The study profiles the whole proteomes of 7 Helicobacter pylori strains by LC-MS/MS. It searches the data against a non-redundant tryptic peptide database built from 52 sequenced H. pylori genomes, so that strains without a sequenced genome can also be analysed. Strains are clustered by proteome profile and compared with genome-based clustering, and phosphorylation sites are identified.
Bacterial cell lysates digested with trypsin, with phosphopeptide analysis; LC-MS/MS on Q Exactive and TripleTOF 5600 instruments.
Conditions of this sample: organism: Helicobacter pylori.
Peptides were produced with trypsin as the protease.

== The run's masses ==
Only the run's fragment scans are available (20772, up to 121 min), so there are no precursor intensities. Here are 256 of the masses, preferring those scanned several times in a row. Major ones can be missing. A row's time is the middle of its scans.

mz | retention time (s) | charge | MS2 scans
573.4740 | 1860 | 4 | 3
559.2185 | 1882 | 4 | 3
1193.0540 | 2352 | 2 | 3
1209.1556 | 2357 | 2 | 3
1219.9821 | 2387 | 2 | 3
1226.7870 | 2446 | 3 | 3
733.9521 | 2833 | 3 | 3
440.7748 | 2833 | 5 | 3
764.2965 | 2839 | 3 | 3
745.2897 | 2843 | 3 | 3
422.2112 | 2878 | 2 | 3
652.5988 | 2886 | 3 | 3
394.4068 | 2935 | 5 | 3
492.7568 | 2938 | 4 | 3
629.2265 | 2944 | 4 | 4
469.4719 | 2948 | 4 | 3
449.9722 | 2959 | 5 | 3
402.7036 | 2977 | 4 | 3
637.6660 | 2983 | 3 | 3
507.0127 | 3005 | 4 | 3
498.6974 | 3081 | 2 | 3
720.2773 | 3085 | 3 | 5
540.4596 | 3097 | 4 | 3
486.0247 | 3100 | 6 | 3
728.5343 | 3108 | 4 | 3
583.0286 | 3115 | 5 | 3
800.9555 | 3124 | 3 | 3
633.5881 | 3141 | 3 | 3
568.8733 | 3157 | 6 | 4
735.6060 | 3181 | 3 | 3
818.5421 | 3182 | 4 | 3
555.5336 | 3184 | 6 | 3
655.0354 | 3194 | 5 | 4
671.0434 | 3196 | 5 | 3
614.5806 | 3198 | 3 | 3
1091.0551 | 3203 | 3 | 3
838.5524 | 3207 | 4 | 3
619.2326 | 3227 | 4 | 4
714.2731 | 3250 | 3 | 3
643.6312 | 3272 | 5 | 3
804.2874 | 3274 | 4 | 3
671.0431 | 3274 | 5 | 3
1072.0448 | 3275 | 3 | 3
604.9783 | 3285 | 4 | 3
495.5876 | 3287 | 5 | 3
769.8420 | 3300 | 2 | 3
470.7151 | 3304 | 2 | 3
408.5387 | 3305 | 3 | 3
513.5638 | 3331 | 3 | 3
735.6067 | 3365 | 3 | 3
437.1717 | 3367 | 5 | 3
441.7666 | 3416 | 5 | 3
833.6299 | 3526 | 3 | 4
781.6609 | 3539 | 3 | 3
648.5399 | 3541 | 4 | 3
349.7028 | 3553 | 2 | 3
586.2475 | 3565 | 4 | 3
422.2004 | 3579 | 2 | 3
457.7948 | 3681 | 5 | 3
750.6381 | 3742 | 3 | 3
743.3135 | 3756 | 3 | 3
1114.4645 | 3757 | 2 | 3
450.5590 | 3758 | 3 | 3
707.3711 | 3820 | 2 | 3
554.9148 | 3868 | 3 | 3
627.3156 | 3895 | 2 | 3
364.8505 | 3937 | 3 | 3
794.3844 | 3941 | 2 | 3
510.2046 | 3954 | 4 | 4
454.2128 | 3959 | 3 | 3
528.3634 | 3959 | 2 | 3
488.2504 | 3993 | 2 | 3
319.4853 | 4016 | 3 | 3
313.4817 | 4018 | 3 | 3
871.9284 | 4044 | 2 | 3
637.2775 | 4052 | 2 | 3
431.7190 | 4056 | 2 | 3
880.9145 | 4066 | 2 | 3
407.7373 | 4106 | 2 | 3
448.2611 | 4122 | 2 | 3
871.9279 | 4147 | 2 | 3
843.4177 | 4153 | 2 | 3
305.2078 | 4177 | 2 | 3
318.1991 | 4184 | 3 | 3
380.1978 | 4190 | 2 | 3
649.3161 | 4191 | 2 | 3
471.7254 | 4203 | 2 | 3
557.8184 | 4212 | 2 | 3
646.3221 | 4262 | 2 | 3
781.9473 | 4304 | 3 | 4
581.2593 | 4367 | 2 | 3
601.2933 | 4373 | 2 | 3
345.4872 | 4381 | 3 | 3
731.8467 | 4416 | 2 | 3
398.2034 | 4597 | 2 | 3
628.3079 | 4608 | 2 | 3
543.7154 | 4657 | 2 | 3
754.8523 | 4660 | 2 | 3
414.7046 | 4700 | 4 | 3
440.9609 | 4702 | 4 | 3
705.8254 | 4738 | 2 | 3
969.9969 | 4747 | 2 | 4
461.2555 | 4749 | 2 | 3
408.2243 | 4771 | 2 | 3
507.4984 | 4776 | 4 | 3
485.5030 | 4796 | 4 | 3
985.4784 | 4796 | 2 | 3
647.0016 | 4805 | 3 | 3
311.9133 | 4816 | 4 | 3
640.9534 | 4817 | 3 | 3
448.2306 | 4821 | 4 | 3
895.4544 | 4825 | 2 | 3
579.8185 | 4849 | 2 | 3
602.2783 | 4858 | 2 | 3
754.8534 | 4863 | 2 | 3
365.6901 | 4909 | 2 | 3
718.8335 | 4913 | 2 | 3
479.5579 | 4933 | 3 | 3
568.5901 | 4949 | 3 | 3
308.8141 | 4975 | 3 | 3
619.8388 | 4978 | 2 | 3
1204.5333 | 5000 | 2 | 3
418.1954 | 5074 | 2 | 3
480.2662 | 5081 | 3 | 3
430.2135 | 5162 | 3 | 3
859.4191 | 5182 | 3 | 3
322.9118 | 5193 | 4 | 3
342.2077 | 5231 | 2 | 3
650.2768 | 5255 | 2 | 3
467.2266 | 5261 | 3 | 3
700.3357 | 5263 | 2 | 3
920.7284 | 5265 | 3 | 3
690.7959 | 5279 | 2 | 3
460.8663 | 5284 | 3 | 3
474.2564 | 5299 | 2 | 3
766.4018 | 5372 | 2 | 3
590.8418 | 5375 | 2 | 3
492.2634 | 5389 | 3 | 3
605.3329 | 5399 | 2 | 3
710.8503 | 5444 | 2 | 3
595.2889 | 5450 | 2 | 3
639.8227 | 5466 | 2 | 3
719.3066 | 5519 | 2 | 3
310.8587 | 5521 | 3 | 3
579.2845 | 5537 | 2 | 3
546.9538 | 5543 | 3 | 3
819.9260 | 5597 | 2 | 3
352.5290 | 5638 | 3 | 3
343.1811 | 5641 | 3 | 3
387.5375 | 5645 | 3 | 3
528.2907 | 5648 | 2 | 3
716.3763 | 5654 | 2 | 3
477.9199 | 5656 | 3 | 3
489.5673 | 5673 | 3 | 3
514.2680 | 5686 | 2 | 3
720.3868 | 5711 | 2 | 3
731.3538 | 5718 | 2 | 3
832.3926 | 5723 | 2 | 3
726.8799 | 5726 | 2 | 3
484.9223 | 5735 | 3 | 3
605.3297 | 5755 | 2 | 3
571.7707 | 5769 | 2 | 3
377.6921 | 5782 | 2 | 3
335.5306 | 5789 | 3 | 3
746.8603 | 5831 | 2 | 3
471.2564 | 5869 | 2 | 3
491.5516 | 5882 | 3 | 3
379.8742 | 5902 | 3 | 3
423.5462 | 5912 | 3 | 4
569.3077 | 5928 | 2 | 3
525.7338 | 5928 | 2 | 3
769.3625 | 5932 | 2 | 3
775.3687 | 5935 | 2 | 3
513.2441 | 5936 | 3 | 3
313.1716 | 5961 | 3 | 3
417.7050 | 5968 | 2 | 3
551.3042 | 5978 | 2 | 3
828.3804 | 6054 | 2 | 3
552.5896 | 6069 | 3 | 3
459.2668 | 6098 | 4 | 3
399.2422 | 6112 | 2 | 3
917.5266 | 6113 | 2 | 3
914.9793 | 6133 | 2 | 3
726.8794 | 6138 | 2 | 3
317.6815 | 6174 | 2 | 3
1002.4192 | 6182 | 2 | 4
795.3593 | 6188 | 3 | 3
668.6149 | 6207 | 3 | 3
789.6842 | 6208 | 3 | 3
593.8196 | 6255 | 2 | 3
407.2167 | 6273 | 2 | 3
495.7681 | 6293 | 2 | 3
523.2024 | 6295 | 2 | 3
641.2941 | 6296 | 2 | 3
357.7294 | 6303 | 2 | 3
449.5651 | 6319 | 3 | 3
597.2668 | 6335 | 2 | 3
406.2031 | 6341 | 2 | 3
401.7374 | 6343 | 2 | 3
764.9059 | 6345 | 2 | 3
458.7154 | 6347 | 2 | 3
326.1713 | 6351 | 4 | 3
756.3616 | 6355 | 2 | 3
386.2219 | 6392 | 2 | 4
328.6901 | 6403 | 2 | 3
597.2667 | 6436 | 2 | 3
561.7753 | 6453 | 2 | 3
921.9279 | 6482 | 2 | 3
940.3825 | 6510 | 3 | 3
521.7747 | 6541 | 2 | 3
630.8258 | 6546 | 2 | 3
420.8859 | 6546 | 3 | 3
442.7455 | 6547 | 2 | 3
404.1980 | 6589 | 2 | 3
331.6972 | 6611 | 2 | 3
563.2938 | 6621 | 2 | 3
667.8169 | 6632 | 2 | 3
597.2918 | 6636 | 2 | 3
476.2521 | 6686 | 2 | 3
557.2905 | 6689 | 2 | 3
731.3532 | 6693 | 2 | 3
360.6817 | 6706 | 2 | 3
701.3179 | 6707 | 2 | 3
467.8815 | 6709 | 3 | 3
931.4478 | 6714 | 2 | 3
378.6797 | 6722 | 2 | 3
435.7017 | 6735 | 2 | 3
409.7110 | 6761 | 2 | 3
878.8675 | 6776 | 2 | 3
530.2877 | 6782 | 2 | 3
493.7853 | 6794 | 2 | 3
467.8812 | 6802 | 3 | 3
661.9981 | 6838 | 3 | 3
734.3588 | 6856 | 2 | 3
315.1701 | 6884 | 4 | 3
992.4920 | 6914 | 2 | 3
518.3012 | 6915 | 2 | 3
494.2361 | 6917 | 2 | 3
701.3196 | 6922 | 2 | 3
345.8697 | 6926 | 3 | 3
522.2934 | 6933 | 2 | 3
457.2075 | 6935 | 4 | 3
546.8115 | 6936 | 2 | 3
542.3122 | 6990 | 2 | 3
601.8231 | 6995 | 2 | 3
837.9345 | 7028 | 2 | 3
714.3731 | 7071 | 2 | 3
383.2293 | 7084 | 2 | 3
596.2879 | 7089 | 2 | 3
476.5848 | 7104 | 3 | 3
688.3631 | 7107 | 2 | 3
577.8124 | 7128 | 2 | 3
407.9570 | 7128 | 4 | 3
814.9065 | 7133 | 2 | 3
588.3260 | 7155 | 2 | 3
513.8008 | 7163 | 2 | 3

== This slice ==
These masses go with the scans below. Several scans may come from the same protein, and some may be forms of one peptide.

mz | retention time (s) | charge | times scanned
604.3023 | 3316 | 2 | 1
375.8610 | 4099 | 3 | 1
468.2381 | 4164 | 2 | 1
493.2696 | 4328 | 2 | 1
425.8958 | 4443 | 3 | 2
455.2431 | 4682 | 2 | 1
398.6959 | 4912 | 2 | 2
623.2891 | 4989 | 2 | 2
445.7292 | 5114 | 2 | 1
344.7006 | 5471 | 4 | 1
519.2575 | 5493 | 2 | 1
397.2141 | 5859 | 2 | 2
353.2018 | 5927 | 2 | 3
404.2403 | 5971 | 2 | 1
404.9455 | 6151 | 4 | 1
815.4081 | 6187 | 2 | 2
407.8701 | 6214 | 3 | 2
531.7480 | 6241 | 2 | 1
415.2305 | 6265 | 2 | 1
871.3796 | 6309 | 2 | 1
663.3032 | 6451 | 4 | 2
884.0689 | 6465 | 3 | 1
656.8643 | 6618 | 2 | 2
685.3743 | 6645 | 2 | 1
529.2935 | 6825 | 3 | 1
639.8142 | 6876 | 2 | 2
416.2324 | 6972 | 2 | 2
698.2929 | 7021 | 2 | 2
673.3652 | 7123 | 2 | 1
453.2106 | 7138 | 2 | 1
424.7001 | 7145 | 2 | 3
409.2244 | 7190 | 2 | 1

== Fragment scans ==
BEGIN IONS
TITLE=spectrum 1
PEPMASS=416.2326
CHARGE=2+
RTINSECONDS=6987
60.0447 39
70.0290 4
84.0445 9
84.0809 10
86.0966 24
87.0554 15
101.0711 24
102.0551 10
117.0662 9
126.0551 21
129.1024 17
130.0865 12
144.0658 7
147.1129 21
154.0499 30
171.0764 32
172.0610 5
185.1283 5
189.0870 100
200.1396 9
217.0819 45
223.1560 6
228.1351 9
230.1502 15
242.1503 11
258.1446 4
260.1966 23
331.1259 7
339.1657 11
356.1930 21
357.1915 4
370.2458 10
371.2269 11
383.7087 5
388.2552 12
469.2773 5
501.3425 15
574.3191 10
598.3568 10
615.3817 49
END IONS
Candidate: SENLQLK 99%
From: NADH-quinone oxidoreductase subunit G (F7218_03820, A0A7K1P0K7)
Interpreted peaks: a1 60.0447 | imm E-H2O 84.0445 | imm K-NH3 84.0809 | imm L/I 86.0966 | imm N 87.0554 | imm Q 101.0711 | imm E 102.0551 | y1-H2O 129.1024 | y1-NH3 130.0865 | y1 147.1129 | a2 189.0870 | int. NL-CO 200.1396 | b2 217.0819 | int. NL 228.1351 | int. LQ 242.1503 | y2 260.1966 | b3 331.1259 | int. NLQ 356.1930 | y3-H2O 370.2458 | y3-NH3 371.2269 | y3 388.2552 | int. NLQL 469.2773 | y4 501.3425 | y5-NH3 598.3568 | y5 615.3817

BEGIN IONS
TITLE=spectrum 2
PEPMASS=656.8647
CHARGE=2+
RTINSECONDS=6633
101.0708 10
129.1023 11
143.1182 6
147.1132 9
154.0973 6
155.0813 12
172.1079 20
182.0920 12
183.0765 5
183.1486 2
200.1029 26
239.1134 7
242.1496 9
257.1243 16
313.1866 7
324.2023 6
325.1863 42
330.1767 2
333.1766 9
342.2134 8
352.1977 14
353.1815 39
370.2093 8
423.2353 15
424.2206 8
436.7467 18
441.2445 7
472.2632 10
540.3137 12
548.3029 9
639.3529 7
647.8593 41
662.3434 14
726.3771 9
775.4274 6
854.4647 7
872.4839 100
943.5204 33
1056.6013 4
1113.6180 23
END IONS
Candidate: QAGLAPLNSKGEK 99%
From: HopQ (hopQ, Q3KRX0)
Interpreted peaks: a1 101.0708 | y1-H2O 129.1023 | y1 147.1132 | a2 172.1079 | b2-H2O 182.0920 | b2-NH3 183.0765 | b2 200.1029 | b3-H2O 239.1134 | int. AGL 242.1496 | b3 257.1243 | int. AGLA 313.1866 | int. PLN 325.1863 | int. NSK 330.1767 | y3 333.1766 | a4 342.2134 | b4-H2O 352.1977 | b4-NH3 353.1815 | b4 370.2093 | b5-H2O 423.2353 | b5-NH3 424.2206 | y8^2 436.7467 | b5 441.2445 | y9^2 472.2632 | int. PLNSK 540.3137 | y5 548.3029 | precursor-H2O^2 647.8593 | y6 662.3434 | y7 775.4274 | y8-H2O 854.4647 | y8 872.4839 | y9 943.5204 | y10 1056.6013 | y11 1113.6180

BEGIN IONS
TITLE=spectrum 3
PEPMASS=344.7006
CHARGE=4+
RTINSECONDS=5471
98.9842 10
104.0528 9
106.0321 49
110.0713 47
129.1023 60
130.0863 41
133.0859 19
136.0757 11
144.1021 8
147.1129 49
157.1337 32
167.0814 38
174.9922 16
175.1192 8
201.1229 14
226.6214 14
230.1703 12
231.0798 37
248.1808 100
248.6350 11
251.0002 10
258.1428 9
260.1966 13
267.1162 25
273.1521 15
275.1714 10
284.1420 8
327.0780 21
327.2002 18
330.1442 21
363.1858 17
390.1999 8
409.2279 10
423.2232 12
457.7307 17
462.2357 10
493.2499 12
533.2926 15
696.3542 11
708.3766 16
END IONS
Candidate: TREHLAHSAILK 90%
From: Copper-transporting ATPase (C2R72_01265, A0A2T6VV17)
Interpreted peaks: imm H 110.0713 | y1-H2O 129.1023 | y1-NH3 130.0863 | y1 147.1129 | y2 260.1966 | b7^2 423.2232 | b8-H2O^2 457.7307 | b9-H2O^2 493.2499 | b6 708.3766

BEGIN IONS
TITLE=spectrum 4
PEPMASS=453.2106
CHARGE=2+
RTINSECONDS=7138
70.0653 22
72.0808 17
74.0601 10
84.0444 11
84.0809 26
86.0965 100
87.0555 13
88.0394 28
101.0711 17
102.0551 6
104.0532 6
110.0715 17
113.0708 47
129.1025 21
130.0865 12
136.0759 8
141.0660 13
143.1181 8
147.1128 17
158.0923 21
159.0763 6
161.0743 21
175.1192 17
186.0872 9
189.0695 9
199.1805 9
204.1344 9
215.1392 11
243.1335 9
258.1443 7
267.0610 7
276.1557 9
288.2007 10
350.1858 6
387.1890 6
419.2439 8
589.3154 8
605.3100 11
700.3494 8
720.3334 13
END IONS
Candidate: NADE(cam)MLR 70%
From: Alkyl hydroperoxide reductase C (ahpC, P21762), if the peptide is right
Interpreted peaks: imm L/I 86.0965 | a1 87.0555 | imm D 88.0394 | imm M 104.0532 | a2 158.0923 | y1 175.1192 | b2 186.0872 | y2 288.2007 | y6-H2O^2 387.1890 | y3 419.2439 | y4 605.3100 | y5 720.3334

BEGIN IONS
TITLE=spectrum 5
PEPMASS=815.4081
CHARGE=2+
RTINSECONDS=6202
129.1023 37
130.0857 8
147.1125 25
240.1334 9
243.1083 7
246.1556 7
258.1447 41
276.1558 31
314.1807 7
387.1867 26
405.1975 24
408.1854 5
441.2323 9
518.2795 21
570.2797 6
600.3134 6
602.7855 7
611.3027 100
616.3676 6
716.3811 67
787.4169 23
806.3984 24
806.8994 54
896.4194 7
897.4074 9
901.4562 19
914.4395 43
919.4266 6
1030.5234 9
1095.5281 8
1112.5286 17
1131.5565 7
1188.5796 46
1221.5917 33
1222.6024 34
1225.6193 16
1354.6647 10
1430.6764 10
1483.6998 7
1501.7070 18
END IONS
Candidate: KANQGTENAPTLEEK 99%
From: Plasminogen-binding protein PgbA (pgbA, Q9ZLW8)
Interpreted peaks: y1-H2O 129.1023 | y1-NH3 130.0857 | y1 147.1125 | int. NQ 243.1083 | y2-H2O 258.1447 | y2 276.1558 | b3 314.1807 | y3-H2O 387.1867 | y3 405.1975 | int. PTLE 441.2323 | y4 518.2795 | int. PTLEE 570.2797 | b6 600.3134 | y6 716.3811 | y7 787.4169 | precursor-H2O^2 806.3984 | precursor-NH3^2 806.8994 | b9-H2O 896.4194 | b9-NH3 897.4074 | y8 901.4562 | b9 914.4395 | y9 1030.5234 | b11 1112.5286 | y10 1131.5565 | y11 1188.5796 | b12 1225.6193 | b13 1354.6647 | y13 1430.6764 | b14 1483.6998 | y14 1501.7070

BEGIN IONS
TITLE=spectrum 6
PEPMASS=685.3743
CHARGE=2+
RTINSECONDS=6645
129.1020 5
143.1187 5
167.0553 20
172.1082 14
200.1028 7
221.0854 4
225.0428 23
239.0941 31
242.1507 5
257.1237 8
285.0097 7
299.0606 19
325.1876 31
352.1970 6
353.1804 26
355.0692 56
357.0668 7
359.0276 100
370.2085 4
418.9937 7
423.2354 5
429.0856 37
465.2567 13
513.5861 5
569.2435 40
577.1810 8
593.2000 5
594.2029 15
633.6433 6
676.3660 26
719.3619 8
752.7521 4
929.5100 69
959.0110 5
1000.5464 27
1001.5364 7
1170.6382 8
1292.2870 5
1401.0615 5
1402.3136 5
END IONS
Candidate: QAGLAPLNSK(cam)GEK 20%; or QAGLAPLNSKGE(cam)K 15%
From: HopQ (hopQ, Q3KRX0), if the peptide is right
Interpreted peaks, taking the likeliest candidate: y1-H2O 129.1020 | a2 172.1082 | b2 200.1028 | int. AGL 242.1507 | b3 257.1237 | int. PLN 325.1876 | b4-H2O 352.1970 | b4-NH3 353.1804 | b4 370.2085 | b5-H2O 423.2354 | y8^2 465.2567 | precursor-H2O^2 676.3660 | y6 719.3619 | y8 929.5100 | y9 1000.5464 | y11 1170.6382

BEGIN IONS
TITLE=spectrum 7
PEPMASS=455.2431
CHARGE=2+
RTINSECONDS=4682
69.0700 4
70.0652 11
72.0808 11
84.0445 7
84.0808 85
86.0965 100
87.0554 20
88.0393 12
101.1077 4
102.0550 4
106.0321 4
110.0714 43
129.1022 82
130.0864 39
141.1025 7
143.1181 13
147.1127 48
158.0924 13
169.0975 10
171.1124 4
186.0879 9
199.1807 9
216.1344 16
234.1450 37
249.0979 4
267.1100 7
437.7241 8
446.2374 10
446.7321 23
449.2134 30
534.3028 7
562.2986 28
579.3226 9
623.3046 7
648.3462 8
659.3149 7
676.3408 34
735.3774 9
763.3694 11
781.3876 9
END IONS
Candidate: RYELNSK 95%
From: Polyphosphate kinase (ppk, O25654)
Interpreted peaks: imm E-H2O 84.0445 | imm K-NH3 84.0808 | imm L/I 86.0965 | imm N 87.0554 | imm K 101.1077 | imm E 102.0550 | y1-H2O 129.1022 | y1-NH3 130.0864 | y1 147.1127 | y2-H2O 216.1344 | y2 234.1450 | precursor-H2O^2 446.2374 | precursor-NH3^2 446.7321 | b3 449.2134 | a4 534.3028 | b4 562.2986 | a5 648.3462 | b5-NH3 659.3149 | b5 676.3408 | a6 735.3774 | b6 763.3694

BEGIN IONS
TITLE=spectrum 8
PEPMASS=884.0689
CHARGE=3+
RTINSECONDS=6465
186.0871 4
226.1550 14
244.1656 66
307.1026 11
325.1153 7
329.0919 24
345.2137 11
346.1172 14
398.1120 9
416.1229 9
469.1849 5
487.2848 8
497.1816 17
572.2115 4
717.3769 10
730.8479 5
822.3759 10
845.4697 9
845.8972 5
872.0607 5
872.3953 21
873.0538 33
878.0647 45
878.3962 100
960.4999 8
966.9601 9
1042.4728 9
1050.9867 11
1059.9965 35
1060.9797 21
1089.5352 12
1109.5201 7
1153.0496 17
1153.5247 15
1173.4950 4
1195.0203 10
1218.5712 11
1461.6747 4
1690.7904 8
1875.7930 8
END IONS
Candidate: QGC(cam)SVGENKTENQEEDKTEATAPK 99%
From: NADH-quinone oxidoreductase subunit G (F7218_03820, A0A7K1P0K7)
Interpreted peaks: b2 186.0871 | y2-H2O 226.1550 | y2 244.1656 | b3-NH3 329.0919 | b3 346.1172 | b4-NH3 416.1229 | y5 487.2848 | b6-NH3 572.2115 | y7 717.3769 | y13^2 730.8479 | y22^3 822.3759 | y8 845.4697 | y15^2 845.8972 | precursor-H2O^3 878.0647 | precursor-NH3^3 878.3962 | y9 960.4999 | y17^2 966.9601 | y19-H2O^2 1050.9867 | y19^2 1059.9965 | y10 1089.5352 | y20^2 1109.5201 | y21^2 1153.0496 | b11-NH3 1173.4950 | b22-H2O^2 1195.0203 | y11 1218.5712 | y15 1690.7904

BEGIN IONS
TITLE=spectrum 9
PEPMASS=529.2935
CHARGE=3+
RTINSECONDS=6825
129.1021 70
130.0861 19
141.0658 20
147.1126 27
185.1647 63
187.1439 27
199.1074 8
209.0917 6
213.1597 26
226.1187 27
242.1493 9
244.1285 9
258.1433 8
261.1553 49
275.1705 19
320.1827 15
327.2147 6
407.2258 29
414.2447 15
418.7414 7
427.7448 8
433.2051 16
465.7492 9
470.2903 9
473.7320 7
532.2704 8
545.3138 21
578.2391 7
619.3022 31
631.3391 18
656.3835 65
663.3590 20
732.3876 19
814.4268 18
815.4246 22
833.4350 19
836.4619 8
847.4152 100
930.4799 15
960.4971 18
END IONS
Candidate: (cam)-RLSNKPTISVGDNK 70%
From: Malonyl CoA-acyl carrier protein transacylase (AM496_01155, A0ABD4B7J0), if the peptide is right
Interpreted peaks: y1-H2O 129.1021 | y1-NH3 130.0861 | y1 147.1126 | int. PT 199.1074 | y2-NH3 244.1285 | y2 261.1553 | b5-NH3^2 320.1827 | b2 327.2147 | b3 414.2447 | b7-H2O^2 418.7414 | b7^2 427.7448 | y4 433.2051 | y9^2 465.7492 | y5 532.2704 | y6 619.3022 | b5 656.3835 | b12^2 663.3590 | y7 732.3876 | y8-H2O 815.4246 | y8 833.4350 | b7-H2O 836.4619 | y9 930.4799

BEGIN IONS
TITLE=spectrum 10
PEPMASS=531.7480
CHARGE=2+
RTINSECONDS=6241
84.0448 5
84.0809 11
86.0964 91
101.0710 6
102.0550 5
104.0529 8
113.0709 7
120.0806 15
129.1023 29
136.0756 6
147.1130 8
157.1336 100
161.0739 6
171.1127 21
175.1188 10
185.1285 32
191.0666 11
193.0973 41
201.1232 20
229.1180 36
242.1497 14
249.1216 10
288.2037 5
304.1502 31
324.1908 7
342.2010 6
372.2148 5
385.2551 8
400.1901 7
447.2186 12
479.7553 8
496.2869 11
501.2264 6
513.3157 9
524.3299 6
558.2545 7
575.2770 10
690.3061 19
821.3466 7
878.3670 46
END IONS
Candidate: ALGMDQGNEK 99%
From: a variant or close relative of Plasminogen-binding protein PgbA (pgbA, Q9ZLW8)
Interpreted peaks: imm E-H2O 84.0448 | imm K-NH3 84.0809 | imm L/I 86.0964 | imm Q 101.0710 | imm E 102.0550 | imm M 104.0529 | y1-H2O 129.1023 | y1 147.1130 | a2 157.1336 | int. LG 171.1127 | b2 185.1285 | b3 242.1497 | y4 447.2186 | y5-NH3 558.2545 | y5 575.2770 | y6 690.3061 | y7 821.3466 | y8 878.3670

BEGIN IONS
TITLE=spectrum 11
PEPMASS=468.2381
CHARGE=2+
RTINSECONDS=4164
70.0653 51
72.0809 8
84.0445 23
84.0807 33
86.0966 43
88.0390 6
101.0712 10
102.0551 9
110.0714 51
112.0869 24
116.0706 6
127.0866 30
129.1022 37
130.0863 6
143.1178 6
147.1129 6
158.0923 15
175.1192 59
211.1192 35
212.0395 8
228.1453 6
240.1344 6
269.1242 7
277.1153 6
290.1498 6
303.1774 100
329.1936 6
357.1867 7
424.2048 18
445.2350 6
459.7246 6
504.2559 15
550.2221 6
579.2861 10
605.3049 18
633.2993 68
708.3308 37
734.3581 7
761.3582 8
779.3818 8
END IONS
Candidate: AREFEQR 95%
From: Plasminogen-binding protein PgbA (pgbA, Q9ZLW8) (or a close relative)
Interpreted peaks: imm E-H2O 84.0445 | imm Q 101.0712 | imm E 102.0551 | imm R-NH3 112.0869 | y1-NH3 158.0923 | y1 175.1192 | b2-NH3 211.1192 | b2 228.1453 | y4^2 290.1498 | y2 303.1774 | a3 329.1936 | b3 357.1867 | y6-NH3^2 424.2048 | precursor-NH3^2 459.7246 | b4 504.2559 | y4 579.2861 | a5 605.3049 | b5 633.2993 | y5 708.3308 | b6 761.3582

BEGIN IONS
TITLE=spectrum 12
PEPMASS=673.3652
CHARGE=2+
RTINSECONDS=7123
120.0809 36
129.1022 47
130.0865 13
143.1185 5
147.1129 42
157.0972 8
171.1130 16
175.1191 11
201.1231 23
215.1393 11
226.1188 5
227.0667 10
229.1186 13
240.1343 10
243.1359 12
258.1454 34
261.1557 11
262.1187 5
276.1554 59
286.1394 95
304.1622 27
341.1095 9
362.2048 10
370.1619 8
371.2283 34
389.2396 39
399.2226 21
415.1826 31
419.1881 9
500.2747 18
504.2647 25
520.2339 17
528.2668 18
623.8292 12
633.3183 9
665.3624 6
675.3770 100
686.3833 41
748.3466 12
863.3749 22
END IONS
Candidate: VGFNNKPINTNK 99%
From: Outer membrane beta-barrel protein HofF (hofF, A0AB37V2W3)
Interpreted peaks: imm F 120.0809 | a2 129.1022 | y1-NH3 130.0865 | y1 147.1129 | b2 157.0972 | y2 261.1557 | b3 304.1622 | y3 362.2048 | y11^2 623.8292 | y6 686.3833

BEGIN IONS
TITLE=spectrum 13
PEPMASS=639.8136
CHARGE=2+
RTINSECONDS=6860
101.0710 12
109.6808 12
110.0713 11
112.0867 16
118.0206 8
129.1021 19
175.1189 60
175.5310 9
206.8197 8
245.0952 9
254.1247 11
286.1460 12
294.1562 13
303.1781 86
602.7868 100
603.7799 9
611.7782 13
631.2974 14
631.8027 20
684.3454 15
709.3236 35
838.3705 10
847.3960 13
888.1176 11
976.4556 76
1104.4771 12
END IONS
Candidate: (cam)-NRIENYEQR 30%; or NRIE(cam)NYEQR 15%
From: Aconitate hydratase B (acnB, Q9ZL64), if the peptide is right
Interpreted peaks, taking the likeliest candidate: imm Q 101.0710 | imm R-NH3 112.0867 | y1 175.1189 | y2-NH3 286.1460 | y2 303.1781 | precursor-NH3^2 631.2974 | precursor-NH3^2 isotope 631.8027 | b5 684.3454 | y5 709.3236 | y6 838.3705 | b6 847.3960 | b7 976.4556

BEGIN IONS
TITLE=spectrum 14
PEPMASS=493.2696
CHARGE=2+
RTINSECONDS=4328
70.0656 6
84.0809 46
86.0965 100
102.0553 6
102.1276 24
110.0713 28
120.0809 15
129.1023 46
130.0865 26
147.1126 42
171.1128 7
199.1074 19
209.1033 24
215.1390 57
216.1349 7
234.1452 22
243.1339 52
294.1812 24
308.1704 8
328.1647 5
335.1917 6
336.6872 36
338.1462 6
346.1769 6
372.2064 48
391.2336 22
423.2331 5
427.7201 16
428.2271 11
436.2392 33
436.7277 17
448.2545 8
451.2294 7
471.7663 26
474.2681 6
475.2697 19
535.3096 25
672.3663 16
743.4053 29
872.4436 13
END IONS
Candidate: LEAHVTTSK 99%
From: HopQ (hopQ, Q3KRX0)
Interpreted peaks: imm K-NH3 84.0809 | imm L/I 86.0965 | imm E 102.0553 | imm H 110.0713 | y1-H2O 129.1023 | y1-NH3 130.0865 | y1 147.1126 | int. AH 209.1033 | a2 215.1390 | y2-H2O 216.1349 | y2 234.1452 | b2 243.1339 | int. AHV 308.1704 | y3 335.1917 | y6^2 336.6872 | int. EAH 338.1462 | y7^2 372.2064 | a4 423.2331 | y8-H2O^2 427.7201 | y4 436.2392 | y8^2 436.7277 | b4 451.2294 | y5 535.3096 | y6 672.3663 | y7 743.4053 | y8 872.4436

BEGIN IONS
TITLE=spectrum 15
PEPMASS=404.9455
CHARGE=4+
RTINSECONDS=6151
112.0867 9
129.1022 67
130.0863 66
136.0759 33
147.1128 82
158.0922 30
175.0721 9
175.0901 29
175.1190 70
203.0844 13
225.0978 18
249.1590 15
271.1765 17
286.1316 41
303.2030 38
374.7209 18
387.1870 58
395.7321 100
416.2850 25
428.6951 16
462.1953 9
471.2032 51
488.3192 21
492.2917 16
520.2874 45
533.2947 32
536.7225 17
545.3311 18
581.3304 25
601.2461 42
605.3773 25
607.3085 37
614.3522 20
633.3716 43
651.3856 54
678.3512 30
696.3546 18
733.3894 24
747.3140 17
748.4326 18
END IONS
Candidate: DSHHAAQHGMELGVK 99%
From: HopQ (hopQ, Q3KRX0)
Interpreted peaks: y1-H2O 129.1022 | y1-NH3 130.0863 | y1 147.1128 | a2 175.0721 | y3 303.2030 | y4 416.2850 | b9-H2O^2 462.1953 | b9^2 471.2032 | b10^2 536.7225 | y5 545.3311 | b11^2 601.2461 | y7 733.3894 | b7 747.3140

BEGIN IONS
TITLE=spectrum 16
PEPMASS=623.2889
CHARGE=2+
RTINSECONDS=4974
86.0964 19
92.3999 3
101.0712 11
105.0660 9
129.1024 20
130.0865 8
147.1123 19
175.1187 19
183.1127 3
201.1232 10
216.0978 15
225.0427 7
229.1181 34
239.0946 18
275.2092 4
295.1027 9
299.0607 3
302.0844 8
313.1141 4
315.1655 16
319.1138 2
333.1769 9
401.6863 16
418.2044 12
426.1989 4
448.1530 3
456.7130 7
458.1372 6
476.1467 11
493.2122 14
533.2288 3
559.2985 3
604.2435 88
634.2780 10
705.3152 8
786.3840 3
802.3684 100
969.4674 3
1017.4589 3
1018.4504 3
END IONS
Candidate: LDSQPATDQDR 99%
From: Outer membrane beta-barrel protein HofF (hofF, A0AB37V2W3)
Interpreted peaks: imm L/I 86.0964 | imm Q 101.0712 | y1 175.1187 | a2 201.1232 | int. SQ 216.0978 | b2 229.1181 | y7^2 401.6863 | y3 418.2044 | b4-H2O 426.1989 | y8-H2O^2 456.7130 | y4 533.2288 | y5 634.2780 | y6 705.3152 | y7 802.3684 | y9 1017.4589

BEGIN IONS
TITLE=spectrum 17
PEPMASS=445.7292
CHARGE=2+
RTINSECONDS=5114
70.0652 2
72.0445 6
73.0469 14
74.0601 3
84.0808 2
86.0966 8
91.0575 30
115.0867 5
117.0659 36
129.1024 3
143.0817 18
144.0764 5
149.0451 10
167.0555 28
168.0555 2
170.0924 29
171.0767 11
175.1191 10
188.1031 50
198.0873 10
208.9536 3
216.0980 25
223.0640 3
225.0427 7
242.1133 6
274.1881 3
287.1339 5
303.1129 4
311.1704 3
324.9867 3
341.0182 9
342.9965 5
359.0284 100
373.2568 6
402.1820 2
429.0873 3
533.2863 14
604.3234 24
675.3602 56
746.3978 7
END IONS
Candidate: (cam)-SAAAC(cam)VVR 85%
From: Aconitate hydratase B (acnB, Q9ZL64)
Interpreted peaks: int. AA-CO 115.0867 | a1 117.0659 | int. AA 143.0817 | y1 175.1191 | a2 188.1031 | b2-H2O 198.0873 | b2 216.0980 | y2 274.1881 | b3 287.1339 | int. AAC(cam) 303.1129 | y3 373.2568 | int. AAC(cam)V 402.1820 | y4 533.2863 | y5 604.3234 | y6 675.3602 | y7 746.3978

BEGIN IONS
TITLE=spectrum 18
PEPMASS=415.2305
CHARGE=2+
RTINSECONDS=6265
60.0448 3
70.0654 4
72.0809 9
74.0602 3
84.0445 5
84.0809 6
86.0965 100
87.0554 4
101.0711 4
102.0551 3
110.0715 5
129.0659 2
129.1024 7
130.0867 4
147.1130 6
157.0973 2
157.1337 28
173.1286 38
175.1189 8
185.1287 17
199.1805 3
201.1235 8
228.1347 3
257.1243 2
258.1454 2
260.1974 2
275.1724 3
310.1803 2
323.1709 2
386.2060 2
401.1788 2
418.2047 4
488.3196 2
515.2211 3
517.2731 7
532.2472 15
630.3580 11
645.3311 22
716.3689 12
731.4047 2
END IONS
Candidate: LALNNER 99%
From: Ribonuclease 3 (rnc, Q9ZLH2)
Interpreted peaks: imm E-H2O 84.0445 | imm L/I 86.0965 | imm N 87.0554 | imm E 102.0551 | a2 157.1337 | y1 175.1189 | b2 185.1287 | int. LN 228.1347 | y5^2 323.1709 | y3-NH3 401.1788 | y3 418.2047 | y4-NH3 515.2211 | y4 532.2472 | y5 645.3311 | y6 716.3689

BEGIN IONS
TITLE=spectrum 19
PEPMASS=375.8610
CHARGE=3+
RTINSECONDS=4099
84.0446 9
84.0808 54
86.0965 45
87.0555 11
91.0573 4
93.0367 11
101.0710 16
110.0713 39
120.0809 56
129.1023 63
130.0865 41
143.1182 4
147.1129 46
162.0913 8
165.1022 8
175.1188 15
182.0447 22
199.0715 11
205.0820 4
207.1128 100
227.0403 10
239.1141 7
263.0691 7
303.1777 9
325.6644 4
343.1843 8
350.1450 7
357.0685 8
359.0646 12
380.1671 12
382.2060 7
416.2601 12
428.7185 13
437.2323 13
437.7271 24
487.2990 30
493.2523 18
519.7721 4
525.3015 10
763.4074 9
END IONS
Candidate: SFQTHSYKK 95%
From: Polyphosphate kinase (ppk, O25654)
Interpreted peaks: imm Q-NH3 84.0446 | imm K-NH3 84.0808 | imm Q 101.0710 | imm H 110.0713 | imm F 120.0809 | y1-H2O 129.1023 | y1-NH3 130.0865 | y1 147.1129 | a2 207.1128 | int. TH 239.1141 | y6^2 382.2060 | y7-H2O^2 437.2323 | y7-NH3^2 437.7271 | y8^2 519.7721 | y4 525.3015 | y6 763.4074

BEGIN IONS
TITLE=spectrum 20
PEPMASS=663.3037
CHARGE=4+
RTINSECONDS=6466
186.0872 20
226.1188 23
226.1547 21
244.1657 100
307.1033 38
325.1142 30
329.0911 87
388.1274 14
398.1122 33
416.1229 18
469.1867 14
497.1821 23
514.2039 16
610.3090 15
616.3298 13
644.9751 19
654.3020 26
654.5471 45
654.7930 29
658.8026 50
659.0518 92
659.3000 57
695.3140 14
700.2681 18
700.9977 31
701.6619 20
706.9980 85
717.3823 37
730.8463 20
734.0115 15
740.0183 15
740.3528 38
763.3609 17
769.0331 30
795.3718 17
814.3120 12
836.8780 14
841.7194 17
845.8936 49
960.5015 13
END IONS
Same neutral mass as scan 8, in a different charge state and at about the same time. The peaks in common include that scan's b2, y2, y7, y9, y13^2 and y15^2.
Candidate: QGC(cam)SVGENKTENQEEDKTEATAPK 99%
From: NADH-quinone oxidoreductase subunit G (F7218_03820, A0A7K1P0K7)
Interpreted peaks: b2 186.0872 | y2-H2O 226.1547 | y2 244.1657 | b3-NH3 329.0911 | b4-NH3 416.1229 | b5-H2O 514.2039 | y6 616.3298 | y17^3 644.9751 | precursor-H2O^4 658.8026 | precursor-NH3^4 659.0518 | precursor-NH3^4 isotope 659.3000 | b7-H2O 700.2681 | y19^3 706.9980 | y7 717.3823 | y13^2 730.8463 | y20^3 740.0183 | y20^3 isotope 740.3528 | y21^3 769.0331 | y14^2 795.3718 | b8-H2O 814.3120 | y15^2 845.8936 | y9 960.5015

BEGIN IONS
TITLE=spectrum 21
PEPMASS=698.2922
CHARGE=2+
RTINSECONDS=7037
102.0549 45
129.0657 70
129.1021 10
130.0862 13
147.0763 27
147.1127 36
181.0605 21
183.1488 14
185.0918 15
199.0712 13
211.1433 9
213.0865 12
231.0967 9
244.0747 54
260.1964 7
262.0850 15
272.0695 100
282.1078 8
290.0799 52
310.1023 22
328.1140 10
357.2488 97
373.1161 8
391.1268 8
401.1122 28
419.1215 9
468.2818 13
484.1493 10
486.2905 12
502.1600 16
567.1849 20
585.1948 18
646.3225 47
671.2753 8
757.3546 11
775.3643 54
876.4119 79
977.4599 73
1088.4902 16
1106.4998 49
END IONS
Candidate: EC(cam)ETTEC(cam)EPIK 99%
From: NADH-quinone oxidoreductase subunit G (F7218_03820, A0A7K1P0K7)
Interpreted peaks: a1 102.0549 | y1-H2O 129.1021 | y1-NH3 130.0862 | y1 147.1127 | int. PI-CO 183.1488 | int. PI 211.1433 | int. ET-H2O 213.0865 | int. ET 231.0967 | y2 260.1964 | a2 262.0850 | b2-H2O 272.0695 | b2 290.0799 | y3 357.2488 | a3 391.1268 | b3-H2O 401.1122 | b3 419.1215 | y4-H2O 468.2818 | y4 486.2905 | b4-H2O 502.1600 | y5 646.3225 | y6-H2O 757.3546 | y6 775.3643 | y7 876.4119 | y8 977.4599 | y9-H2O 1088.4902 | y9 1106.4998

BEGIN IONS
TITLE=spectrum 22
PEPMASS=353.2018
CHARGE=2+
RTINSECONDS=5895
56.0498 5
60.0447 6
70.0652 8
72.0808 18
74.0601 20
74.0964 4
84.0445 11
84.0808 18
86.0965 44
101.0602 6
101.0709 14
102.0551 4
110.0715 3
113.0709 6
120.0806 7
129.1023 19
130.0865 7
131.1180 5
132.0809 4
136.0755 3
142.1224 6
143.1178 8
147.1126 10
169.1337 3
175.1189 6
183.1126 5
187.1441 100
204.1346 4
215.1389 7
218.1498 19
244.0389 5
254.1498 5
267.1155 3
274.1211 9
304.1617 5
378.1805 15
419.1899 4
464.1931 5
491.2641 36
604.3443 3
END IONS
Candidate: TVMIGGK 50%
From: Glycogen phosphorylase, muscle form (PYGM, P00489, Oryctolagus cuniculus), a common contaminant, if the peptide is right
Interpreted peaks: imm V 72.0808 | a1 74.0601 | imm K-NH3 84.0808 | imm L/I 86.0965 | y1-H2O 129.1023 | y1-NH3 130.0865 | y1 147.1126 | b2-H2O 183.1126 | y2 204.1346 | y6 604.3443

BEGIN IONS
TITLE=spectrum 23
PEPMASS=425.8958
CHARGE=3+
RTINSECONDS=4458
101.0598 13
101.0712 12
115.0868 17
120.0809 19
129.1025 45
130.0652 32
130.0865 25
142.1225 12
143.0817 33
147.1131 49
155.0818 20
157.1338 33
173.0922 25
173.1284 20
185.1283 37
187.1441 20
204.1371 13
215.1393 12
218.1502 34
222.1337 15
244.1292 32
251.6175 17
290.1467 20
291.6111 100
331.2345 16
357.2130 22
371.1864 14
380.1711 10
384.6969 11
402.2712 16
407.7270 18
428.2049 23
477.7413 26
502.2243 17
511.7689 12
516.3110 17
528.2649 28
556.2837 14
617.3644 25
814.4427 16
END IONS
Candidate: IAQMSQTNALAK 99%
From: a variant or close relative of Aconitate hydratase B (acnB, Q9ZL64)
Interpreted peaks: imm Q 101.0712 | y1-H2O 129.1025 | y1-NH3 130.0865 | y1 147.1131 | a2 157.1338 | b2 185.1283 | y2 218.1502 | y3 331.2345 | y4 402.2712 | y8-H2O^2 407.7270 | y5 516.3110 | y6 617.3644 | y8-H2O 814.4427

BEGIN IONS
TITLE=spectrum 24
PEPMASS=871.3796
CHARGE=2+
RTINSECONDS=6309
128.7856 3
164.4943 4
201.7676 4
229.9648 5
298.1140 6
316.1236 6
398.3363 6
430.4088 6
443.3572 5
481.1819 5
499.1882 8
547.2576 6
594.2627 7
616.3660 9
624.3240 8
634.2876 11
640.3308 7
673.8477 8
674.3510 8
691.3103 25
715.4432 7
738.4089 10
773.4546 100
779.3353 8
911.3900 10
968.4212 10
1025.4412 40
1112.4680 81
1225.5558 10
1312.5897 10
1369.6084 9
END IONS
Candidate: GGSGGGGSISGGGYGSGGGSGGR 99%
From: Keratin, type II cytoskeletal 2 epidermal (KRT2, P35908, Homo sapiens) (or a close relative), a common contaminant
Interpreted peaks: b5-H2O 298.1140 | b5 316.1236 | b8-H2O 499.1882 | y7 547.2576 | y8 634.2876 | y9 691.3103 | y11 911.3900 | y12 968.4212 | y13 1025.4412 | y14 1112.4680 | y15 1225.5558 | y16 1312.5897 | y17 1369.6084

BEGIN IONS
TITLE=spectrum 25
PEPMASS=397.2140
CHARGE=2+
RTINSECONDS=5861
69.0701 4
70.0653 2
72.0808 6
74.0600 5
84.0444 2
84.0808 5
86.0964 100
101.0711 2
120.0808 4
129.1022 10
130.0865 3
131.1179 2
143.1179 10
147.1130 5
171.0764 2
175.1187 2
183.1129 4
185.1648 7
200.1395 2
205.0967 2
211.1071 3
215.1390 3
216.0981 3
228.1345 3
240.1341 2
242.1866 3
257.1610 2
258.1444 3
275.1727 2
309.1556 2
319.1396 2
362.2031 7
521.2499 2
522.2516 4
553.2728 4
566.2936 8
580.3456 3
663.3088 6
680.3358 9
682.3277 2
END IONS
Candidate: INGFSQK 99%
From: Hydantoinase/oxoprolinase family protein (RGC53_06750, A0AAW8XF78)
Interpreted peaks: imm Q-NH3 84.0444 | imm K-NH3 84.0808 | imm L/I 86.0964 | imm Q 101.0711 | imm F 120.0808 | y1-H2O 129.1022 | y1-NH3 130.0865 | y1 147.1130 | a2 200.1395 | int. GF 205.0967 | b2-NH3 211.1071 | int. SQ 216.0981 | b2 228.1345 | a3 257.1610 | y2-NH3 258.1444 | y2 275.1727 | int. NGF 319.1396 | y3 362.2031 | y5 566.2936 | y6-NH3 663.3088 | y6 680.3358

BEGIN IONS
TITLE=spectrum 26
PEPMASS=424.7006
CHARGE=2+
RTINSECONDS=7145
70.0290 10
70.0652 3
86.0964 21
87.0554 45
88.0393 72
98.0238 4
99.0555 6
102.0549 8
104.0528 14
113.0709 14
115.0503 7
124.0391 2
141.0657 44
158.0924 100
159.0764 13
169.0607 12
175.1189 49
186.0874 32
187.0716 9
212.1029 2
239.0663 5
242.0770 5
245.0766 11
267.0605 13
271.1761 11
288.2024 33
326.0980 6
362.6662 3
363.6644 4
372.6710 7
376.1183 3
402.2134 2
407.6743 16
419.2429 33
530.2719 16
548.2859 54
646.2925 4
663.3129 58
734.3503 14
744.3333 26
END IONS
Candidate: NADEMLR 99%
From: Alkyl hydroperoxide reductase C (ahpC, P21762)
Interpreted peaks: imm L/I 86.0964 | a1 87.0554 | imm D 88.0393 | imm E 102.0549 | imm M 104.0528 | a2 158.0924 | int. AD-CO 159.0764 | b2-NH3 169.0607 | y1 175.1189 | b2 186.0874 | int. AD 187.0716 | int. DE 245.0766 | y2-NH3 271.1761 | y2 288.2024 | int. DEM 376.1183 | y3-NH3 402.2134 | y3 419.2429 | y4-H2O 530.2719 | y4 548.2859 | y5-NH3 646.2925 | y5 663.3129 | y6 734.3503

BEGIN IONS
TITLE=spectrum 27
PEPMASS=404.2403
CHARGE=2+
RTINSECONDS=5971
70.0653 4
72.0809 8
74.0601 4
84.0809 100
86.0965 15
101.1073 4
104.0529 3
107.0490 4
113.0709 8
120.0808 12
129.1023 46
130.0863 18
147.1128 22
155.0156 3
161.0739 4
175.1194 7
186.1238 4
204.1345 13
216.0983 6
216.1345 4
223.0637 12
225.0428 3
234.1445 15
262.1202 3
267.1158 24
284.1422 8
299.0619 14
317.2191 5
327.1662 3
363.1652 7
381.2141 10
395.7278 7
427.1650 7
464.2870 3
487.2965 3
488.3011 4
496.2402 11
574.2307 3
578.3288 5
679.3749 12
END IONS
Candidate: KTNFLGK 99%
From: HopQ (hopQ, Q3KRX0)
Interpreted peaks: imm T 74.0601 | imm K-NH3 84.0809 | imm L/I 86.0965 | a1 101.1073 | imm F 120.0808 | y1-H2O 129.1023 | y1-NH3 130.0863 | y1 147.1128 | y2-H2O 186.1238 | y2 204.1345 | y3 317.2191 | b3-NH3 327.1662 | int. TNF 363.1652 | precursor-NH3^2 395.7278 | y4 464.2870 | y5 578.3288 | y6 679.3749

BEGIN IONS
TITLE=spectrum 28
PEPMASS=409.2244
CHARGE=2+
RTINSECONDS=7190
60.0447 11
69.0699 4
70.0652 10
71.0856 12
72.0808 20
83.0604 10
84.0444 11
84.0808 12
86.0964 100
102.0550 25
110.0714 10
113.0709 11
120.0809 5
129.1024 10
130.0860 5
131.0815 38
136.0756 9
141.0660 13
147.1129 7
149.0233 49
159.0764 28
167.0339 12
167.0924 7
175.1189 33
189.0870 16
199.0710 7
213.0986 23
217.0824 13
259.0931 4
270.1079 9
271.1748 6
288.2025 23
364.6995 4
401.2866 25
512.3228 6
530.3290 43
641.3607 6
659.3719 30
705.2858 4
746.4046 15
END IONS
Candidate: ASEEILR 99%
From: DNA gyrase subunit A (gyrA, A0A6S6PEB1)
Interpreted peaks: imm S 60.0447 | imm E-H2O 84.0444 | imm L/I 86.0964 | imm E 102.0550 | a2 131.0815 | b2-H2O 141.0660 | b2 159.0764 | y1 175.1189 | int. SE-CO 189.0870 | int. SE-H2O 199.0710 | int. SE 217.0824 | int. EE 259.0931 | b3-H2O 270.1079 | y2-NH3 271.1748 | y2 288.2025 | y6-H2O^2 364.6995 | y3 401.2866 | y4-H2O 512.3228 | y4 530.3290 | y5-H2O 641.3607 | y5 659.3719 | y6 746.4046

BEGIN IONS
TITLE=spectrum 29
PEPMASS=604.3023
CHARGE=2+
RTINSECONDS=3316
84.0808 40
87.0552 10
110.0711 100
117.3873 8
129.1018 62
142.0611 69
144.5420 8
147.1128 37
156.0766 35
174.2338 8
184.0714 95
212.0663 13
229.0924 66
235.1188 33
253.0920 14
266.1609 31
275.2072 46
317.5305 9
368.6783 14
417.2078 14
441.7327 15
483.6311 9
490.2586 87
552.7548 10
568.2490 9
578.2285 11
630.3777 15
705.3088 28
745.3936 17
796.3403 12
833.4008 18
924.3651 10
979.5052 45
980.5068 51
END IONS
Candidate: (cam)-GNPHDFAHKK 65%
From: Heme oxygenase HugZ (hugZ, O25087) (or a close relative), if the peptide is right
Interpreted peaks: imm K-NH3 84.0808 | a1 87.0552 | imm H 110.0711 | y1-H2O 129.1018 | y1 147.1128 | b2-NH3 212.0663 | b2 229.0924 | int. PH 235.1188 | int. HD 253.0920 | int. HK 266.1609 | y2 275.2072 | y7^2 441.7327 | y8^2 490.2586 | int. PHDFA 568.2490 | b5 578.2285 | y5 630.3777 | int. PHDFAH 705.3088 | y6 745.3936 | b7 796.3403 | y8 979.5052 | y8 isotope 980.5068

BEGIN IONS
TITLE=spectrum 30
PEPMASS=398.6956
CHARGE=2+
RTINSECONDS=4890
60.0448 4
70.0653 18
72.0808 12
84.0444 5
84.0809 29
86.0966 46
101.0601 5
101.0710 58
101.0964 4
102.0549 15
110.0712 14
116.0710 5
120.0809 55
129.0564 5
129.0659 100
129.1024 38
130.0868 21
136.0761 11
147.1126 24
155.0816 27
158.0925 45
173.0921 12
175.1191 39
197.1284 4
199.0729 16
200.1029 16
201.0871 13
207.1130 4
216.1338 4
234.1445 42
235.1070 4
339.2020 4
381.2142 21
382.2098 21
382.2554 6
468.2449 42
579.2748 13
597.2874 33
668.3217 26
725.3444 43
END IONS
Candidate: AGAESFSK 99%
From: Outer membrane beta-barrel protein HofF (hofF, A0AB37V2W3)
Interpreted peaks: imm S 60.0448 | imm E-H2O 84.0444 | imm K-NH3 84.0809 | a2 101.0710 | imm E 102.0549 | imm F 120.0809 | b2 129.0659 | y1-H2O 129.1024 | y1-NH3 130.0868 | y1 147.1126 | int. AE-CO 173.0921 | b3 200.1029 | int. AE 201.0871 | int. SF-CO 207.1130 | y2-H2O 216.1338 | y2 234.1445 | int. SF 235.1070 | y3 381.2142 | y4 468.2449 | y5-H2O 579.2748 | y5 597.2874 | y6 668.3217 | y7 725.3444

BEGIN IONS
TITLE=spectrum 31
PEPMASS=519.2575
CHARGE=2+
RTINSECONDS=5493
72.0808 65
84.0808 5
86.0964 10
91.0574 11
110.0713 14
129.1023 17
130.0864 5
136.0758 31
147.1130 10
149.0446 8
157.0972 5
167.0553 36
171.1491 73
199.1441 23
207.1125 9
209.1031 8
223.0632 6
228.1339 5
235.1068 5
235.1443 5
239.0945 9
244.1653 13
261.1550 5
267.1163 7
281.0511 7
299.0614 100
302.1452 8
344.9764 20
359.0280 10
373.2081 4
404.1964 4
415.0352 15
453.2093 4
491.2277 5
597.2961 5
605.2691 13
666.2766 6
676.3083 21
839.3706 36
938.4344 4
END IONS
Candidate: VVYANSC(cam)PK 99%
From: DNA gyrase subunit A (gyrA, A0A6S6PEB1)
Interpreted peaks: imm V 72.0808 | imm K-NH3 84.0808 | y1-H2O 129.1023 | y1-NH3 130.0864 | imm Y 136.0758 | y1 147.1130 | a2 171.1491 | b2 199.1441 | int. YA-CO 207.1125 | int. YA 235.1068 | y2 244.1653 | y3 404.1964 | y4 491.2277 | y5 605.2691 | y6 676.3083 | y7 839.3706 | y8 938.4344

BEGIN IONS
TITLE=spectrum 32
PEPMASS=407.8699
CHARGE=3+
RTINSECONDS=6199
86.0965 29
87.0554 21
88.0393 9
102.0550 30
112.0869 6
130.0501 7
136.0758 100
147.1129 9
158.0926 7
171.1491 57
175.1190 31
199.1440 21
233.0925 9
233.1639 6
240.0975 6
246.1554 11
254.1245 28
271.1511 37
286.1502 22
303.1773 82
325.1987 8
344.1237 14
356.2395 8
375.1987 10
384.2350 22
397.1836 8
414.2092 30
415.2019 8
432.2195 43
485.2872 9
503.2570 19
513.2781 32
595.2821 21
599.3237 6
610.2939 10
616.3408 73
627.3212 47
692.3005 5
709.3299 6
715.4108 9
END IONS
Candidate: NRIENYEQR 99%
From: Aconitate hydratase B (acnB, Q9ZL64)
Interpreted peaks: imm L/I 86.0965 | a1 87.0554 | imm E 102.0550 | imm R-NH3 112.0869 | imm Y 136.0758 | y1-NH3 158.0926 | y1 175.1190 | b2-NH3 254.1245 | b2 271.1511 | y2-NH3 286.1502 | y2 303.1773 | a3 356.2395 | b3 384.2350 | y3-H2O 414.2092 | y3 432.2195 | b4 513.2781 | y4 595.2821 | a5 599.3237 | b5-NH3 610.2939 | b5 627.3212 | y5-NH3 692.3005 | y5 709.3299

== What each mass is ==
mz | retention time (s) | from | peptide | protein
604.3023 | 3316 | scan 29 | (cam)-GNPHDFAHKK (uncertain) | hugZ (or a close relative), if the peptide is right
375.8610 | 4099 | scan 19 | SFQTHSYKK | ppk
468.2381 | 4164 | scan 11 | AREFEQR | pgbA (or a close relative)
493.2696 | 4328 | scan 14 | LEAHVTTSK | hopQ
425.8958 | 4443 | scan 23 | IAQMSQTNALAK | a variant or close relative of acnB
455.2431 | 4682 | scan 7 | RYELNSK | ppk
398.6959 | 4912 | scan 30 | AGAESFSK | hofF
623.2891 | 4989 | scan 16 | LDSQPATDQDR | hofF
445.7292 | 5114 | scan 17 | (cam)-SAAAC(cam)VVR | acnB
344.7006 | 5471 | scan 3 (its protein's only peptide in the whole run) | TREHLAHSAILK | Copper-transporting ATPase (A0A2T6VV17) (rests on one peptide)
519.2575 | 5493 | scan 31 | VVYANSC(cam)PK | gyrA
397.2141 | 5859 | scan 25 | INGFSQK | Hydantoinase/oxoprolinase family protein (A0AAW8XF78)
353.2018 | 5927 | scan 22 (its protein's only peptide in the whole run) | TVMIGGK (only a guess) | PYGM of Oryctolagus cuniculus, a contaminant, if the peptide is right (rests on one peptide)
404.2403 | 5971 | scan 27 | KTNFLGK | hopQ
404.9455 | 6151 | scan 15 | DSHHAAQHGMELGVK | hopQ
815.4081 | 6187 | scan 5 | KANQGTENAPTLEEK | pgbA
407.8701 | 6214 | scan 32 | NRIENYEQR | acnB
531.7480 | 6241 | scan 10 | ALGMDQGNEK | a variant or close relative of pgbA
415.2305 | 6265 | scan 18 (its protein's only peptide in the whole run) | LALNNER | rnc (rests on one peptide)
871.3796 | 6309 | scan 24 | GGSGGGGSISGGGYGSGGGSGGR | KRT2 of Homo sapiens (or a close relative), a contaminant
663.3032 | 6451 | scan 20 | QGC(cam)SVGENKTENQEEDKTEATAPK | NADH-quinone oxidoreductase subunit G (A0A7K1P0K7)
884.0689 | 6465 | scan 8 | QGC(cam)SVGENKTENQEEDKTEATAPK | NADH-quinone oxidoreductase subunit G (A0A7K1P0K7)
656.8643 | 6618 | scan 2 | QAGLAPLNSKGEK | hopQ
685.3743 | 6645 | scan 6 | QAGLAPLNSK(cam)GEK (only a guess) | hopQ, if the peptide is right
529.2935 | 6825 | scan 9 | (cam)-RLSNKPTISVGDNK (uncertain) | Malonyl CoA-acyl carrier protein transacylase (A0ABD4B7J0), if the peptide is right
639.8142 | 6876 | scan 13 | (cam)-NRIENYEQR (only a guess) | acnB, if the peptide is right
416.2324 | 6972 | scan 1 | SENLQLK | NADH-quinone oxidoreductase subunit G (A0A7K1P0K7)
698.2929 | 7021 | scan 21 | EC(cam)ETTEC(cam)EPIK | NADH-quinone oxidoreductase subunit G (A0A7K1P0K7)
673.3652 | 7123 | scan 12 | VGFNNKPINTNK | hofF
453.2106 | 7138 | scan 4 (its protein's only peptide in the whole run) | NADE(cam)MLR (uncertain) | ahpC, if the peptide is right (rests on one peptide)
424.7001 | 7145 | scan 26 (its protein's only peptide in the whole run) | NADEMLR | ahpC (rests on one peptide)
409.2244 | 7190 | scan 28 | ASEEILR | gyrA

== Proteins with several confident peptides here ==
- Scans 1, 8, 20 and 21: 3 peptides of NADH-quinone oxidoreductase subunit G (F7218_03820, A0A7K1P0K7). These scans cover residues 473-496, 729-739 and 765-771 of its 844 residues.
- Scans 2, 14, 15 and 27: 4 peptides of HopQ (hopQ, Q3KRX0). These scans cover residues 199-220, 527-533 and 595-609 of its 641 residues. Scan 6 may belong here too.
- Scans 5, 10 and 11: 3 peptides of Plasminogen-binding protein PgbA (pgbA, Q9ZLW8) or of its close relatives.
- Scans 7 and 19: 2 peptides of Polyphosphate kinase (ppk, O25654). These scans cover residues 271-279 and 642-648 of its 675 residues.
- Scans 12, 16 and 30: 3 peptides of Outer membrane beta-barrel protein HofF (hofF, A0AB37V2W3). These scans cover residues 35-54 and 478-488 of its 499 residues.
- Scans 17, 23 and 32: 3 peptides of Aconitate hydratase B (acnB, Q9ZL64) or of its close relatives. Scan 13 may belong here too.
- Scans 28 and 31: 2 peptides of DNA gyrase subunit A (gyrA, A0A6S6PEB1). These scans cover residues 134-140 and 802-810 of its 826 residues.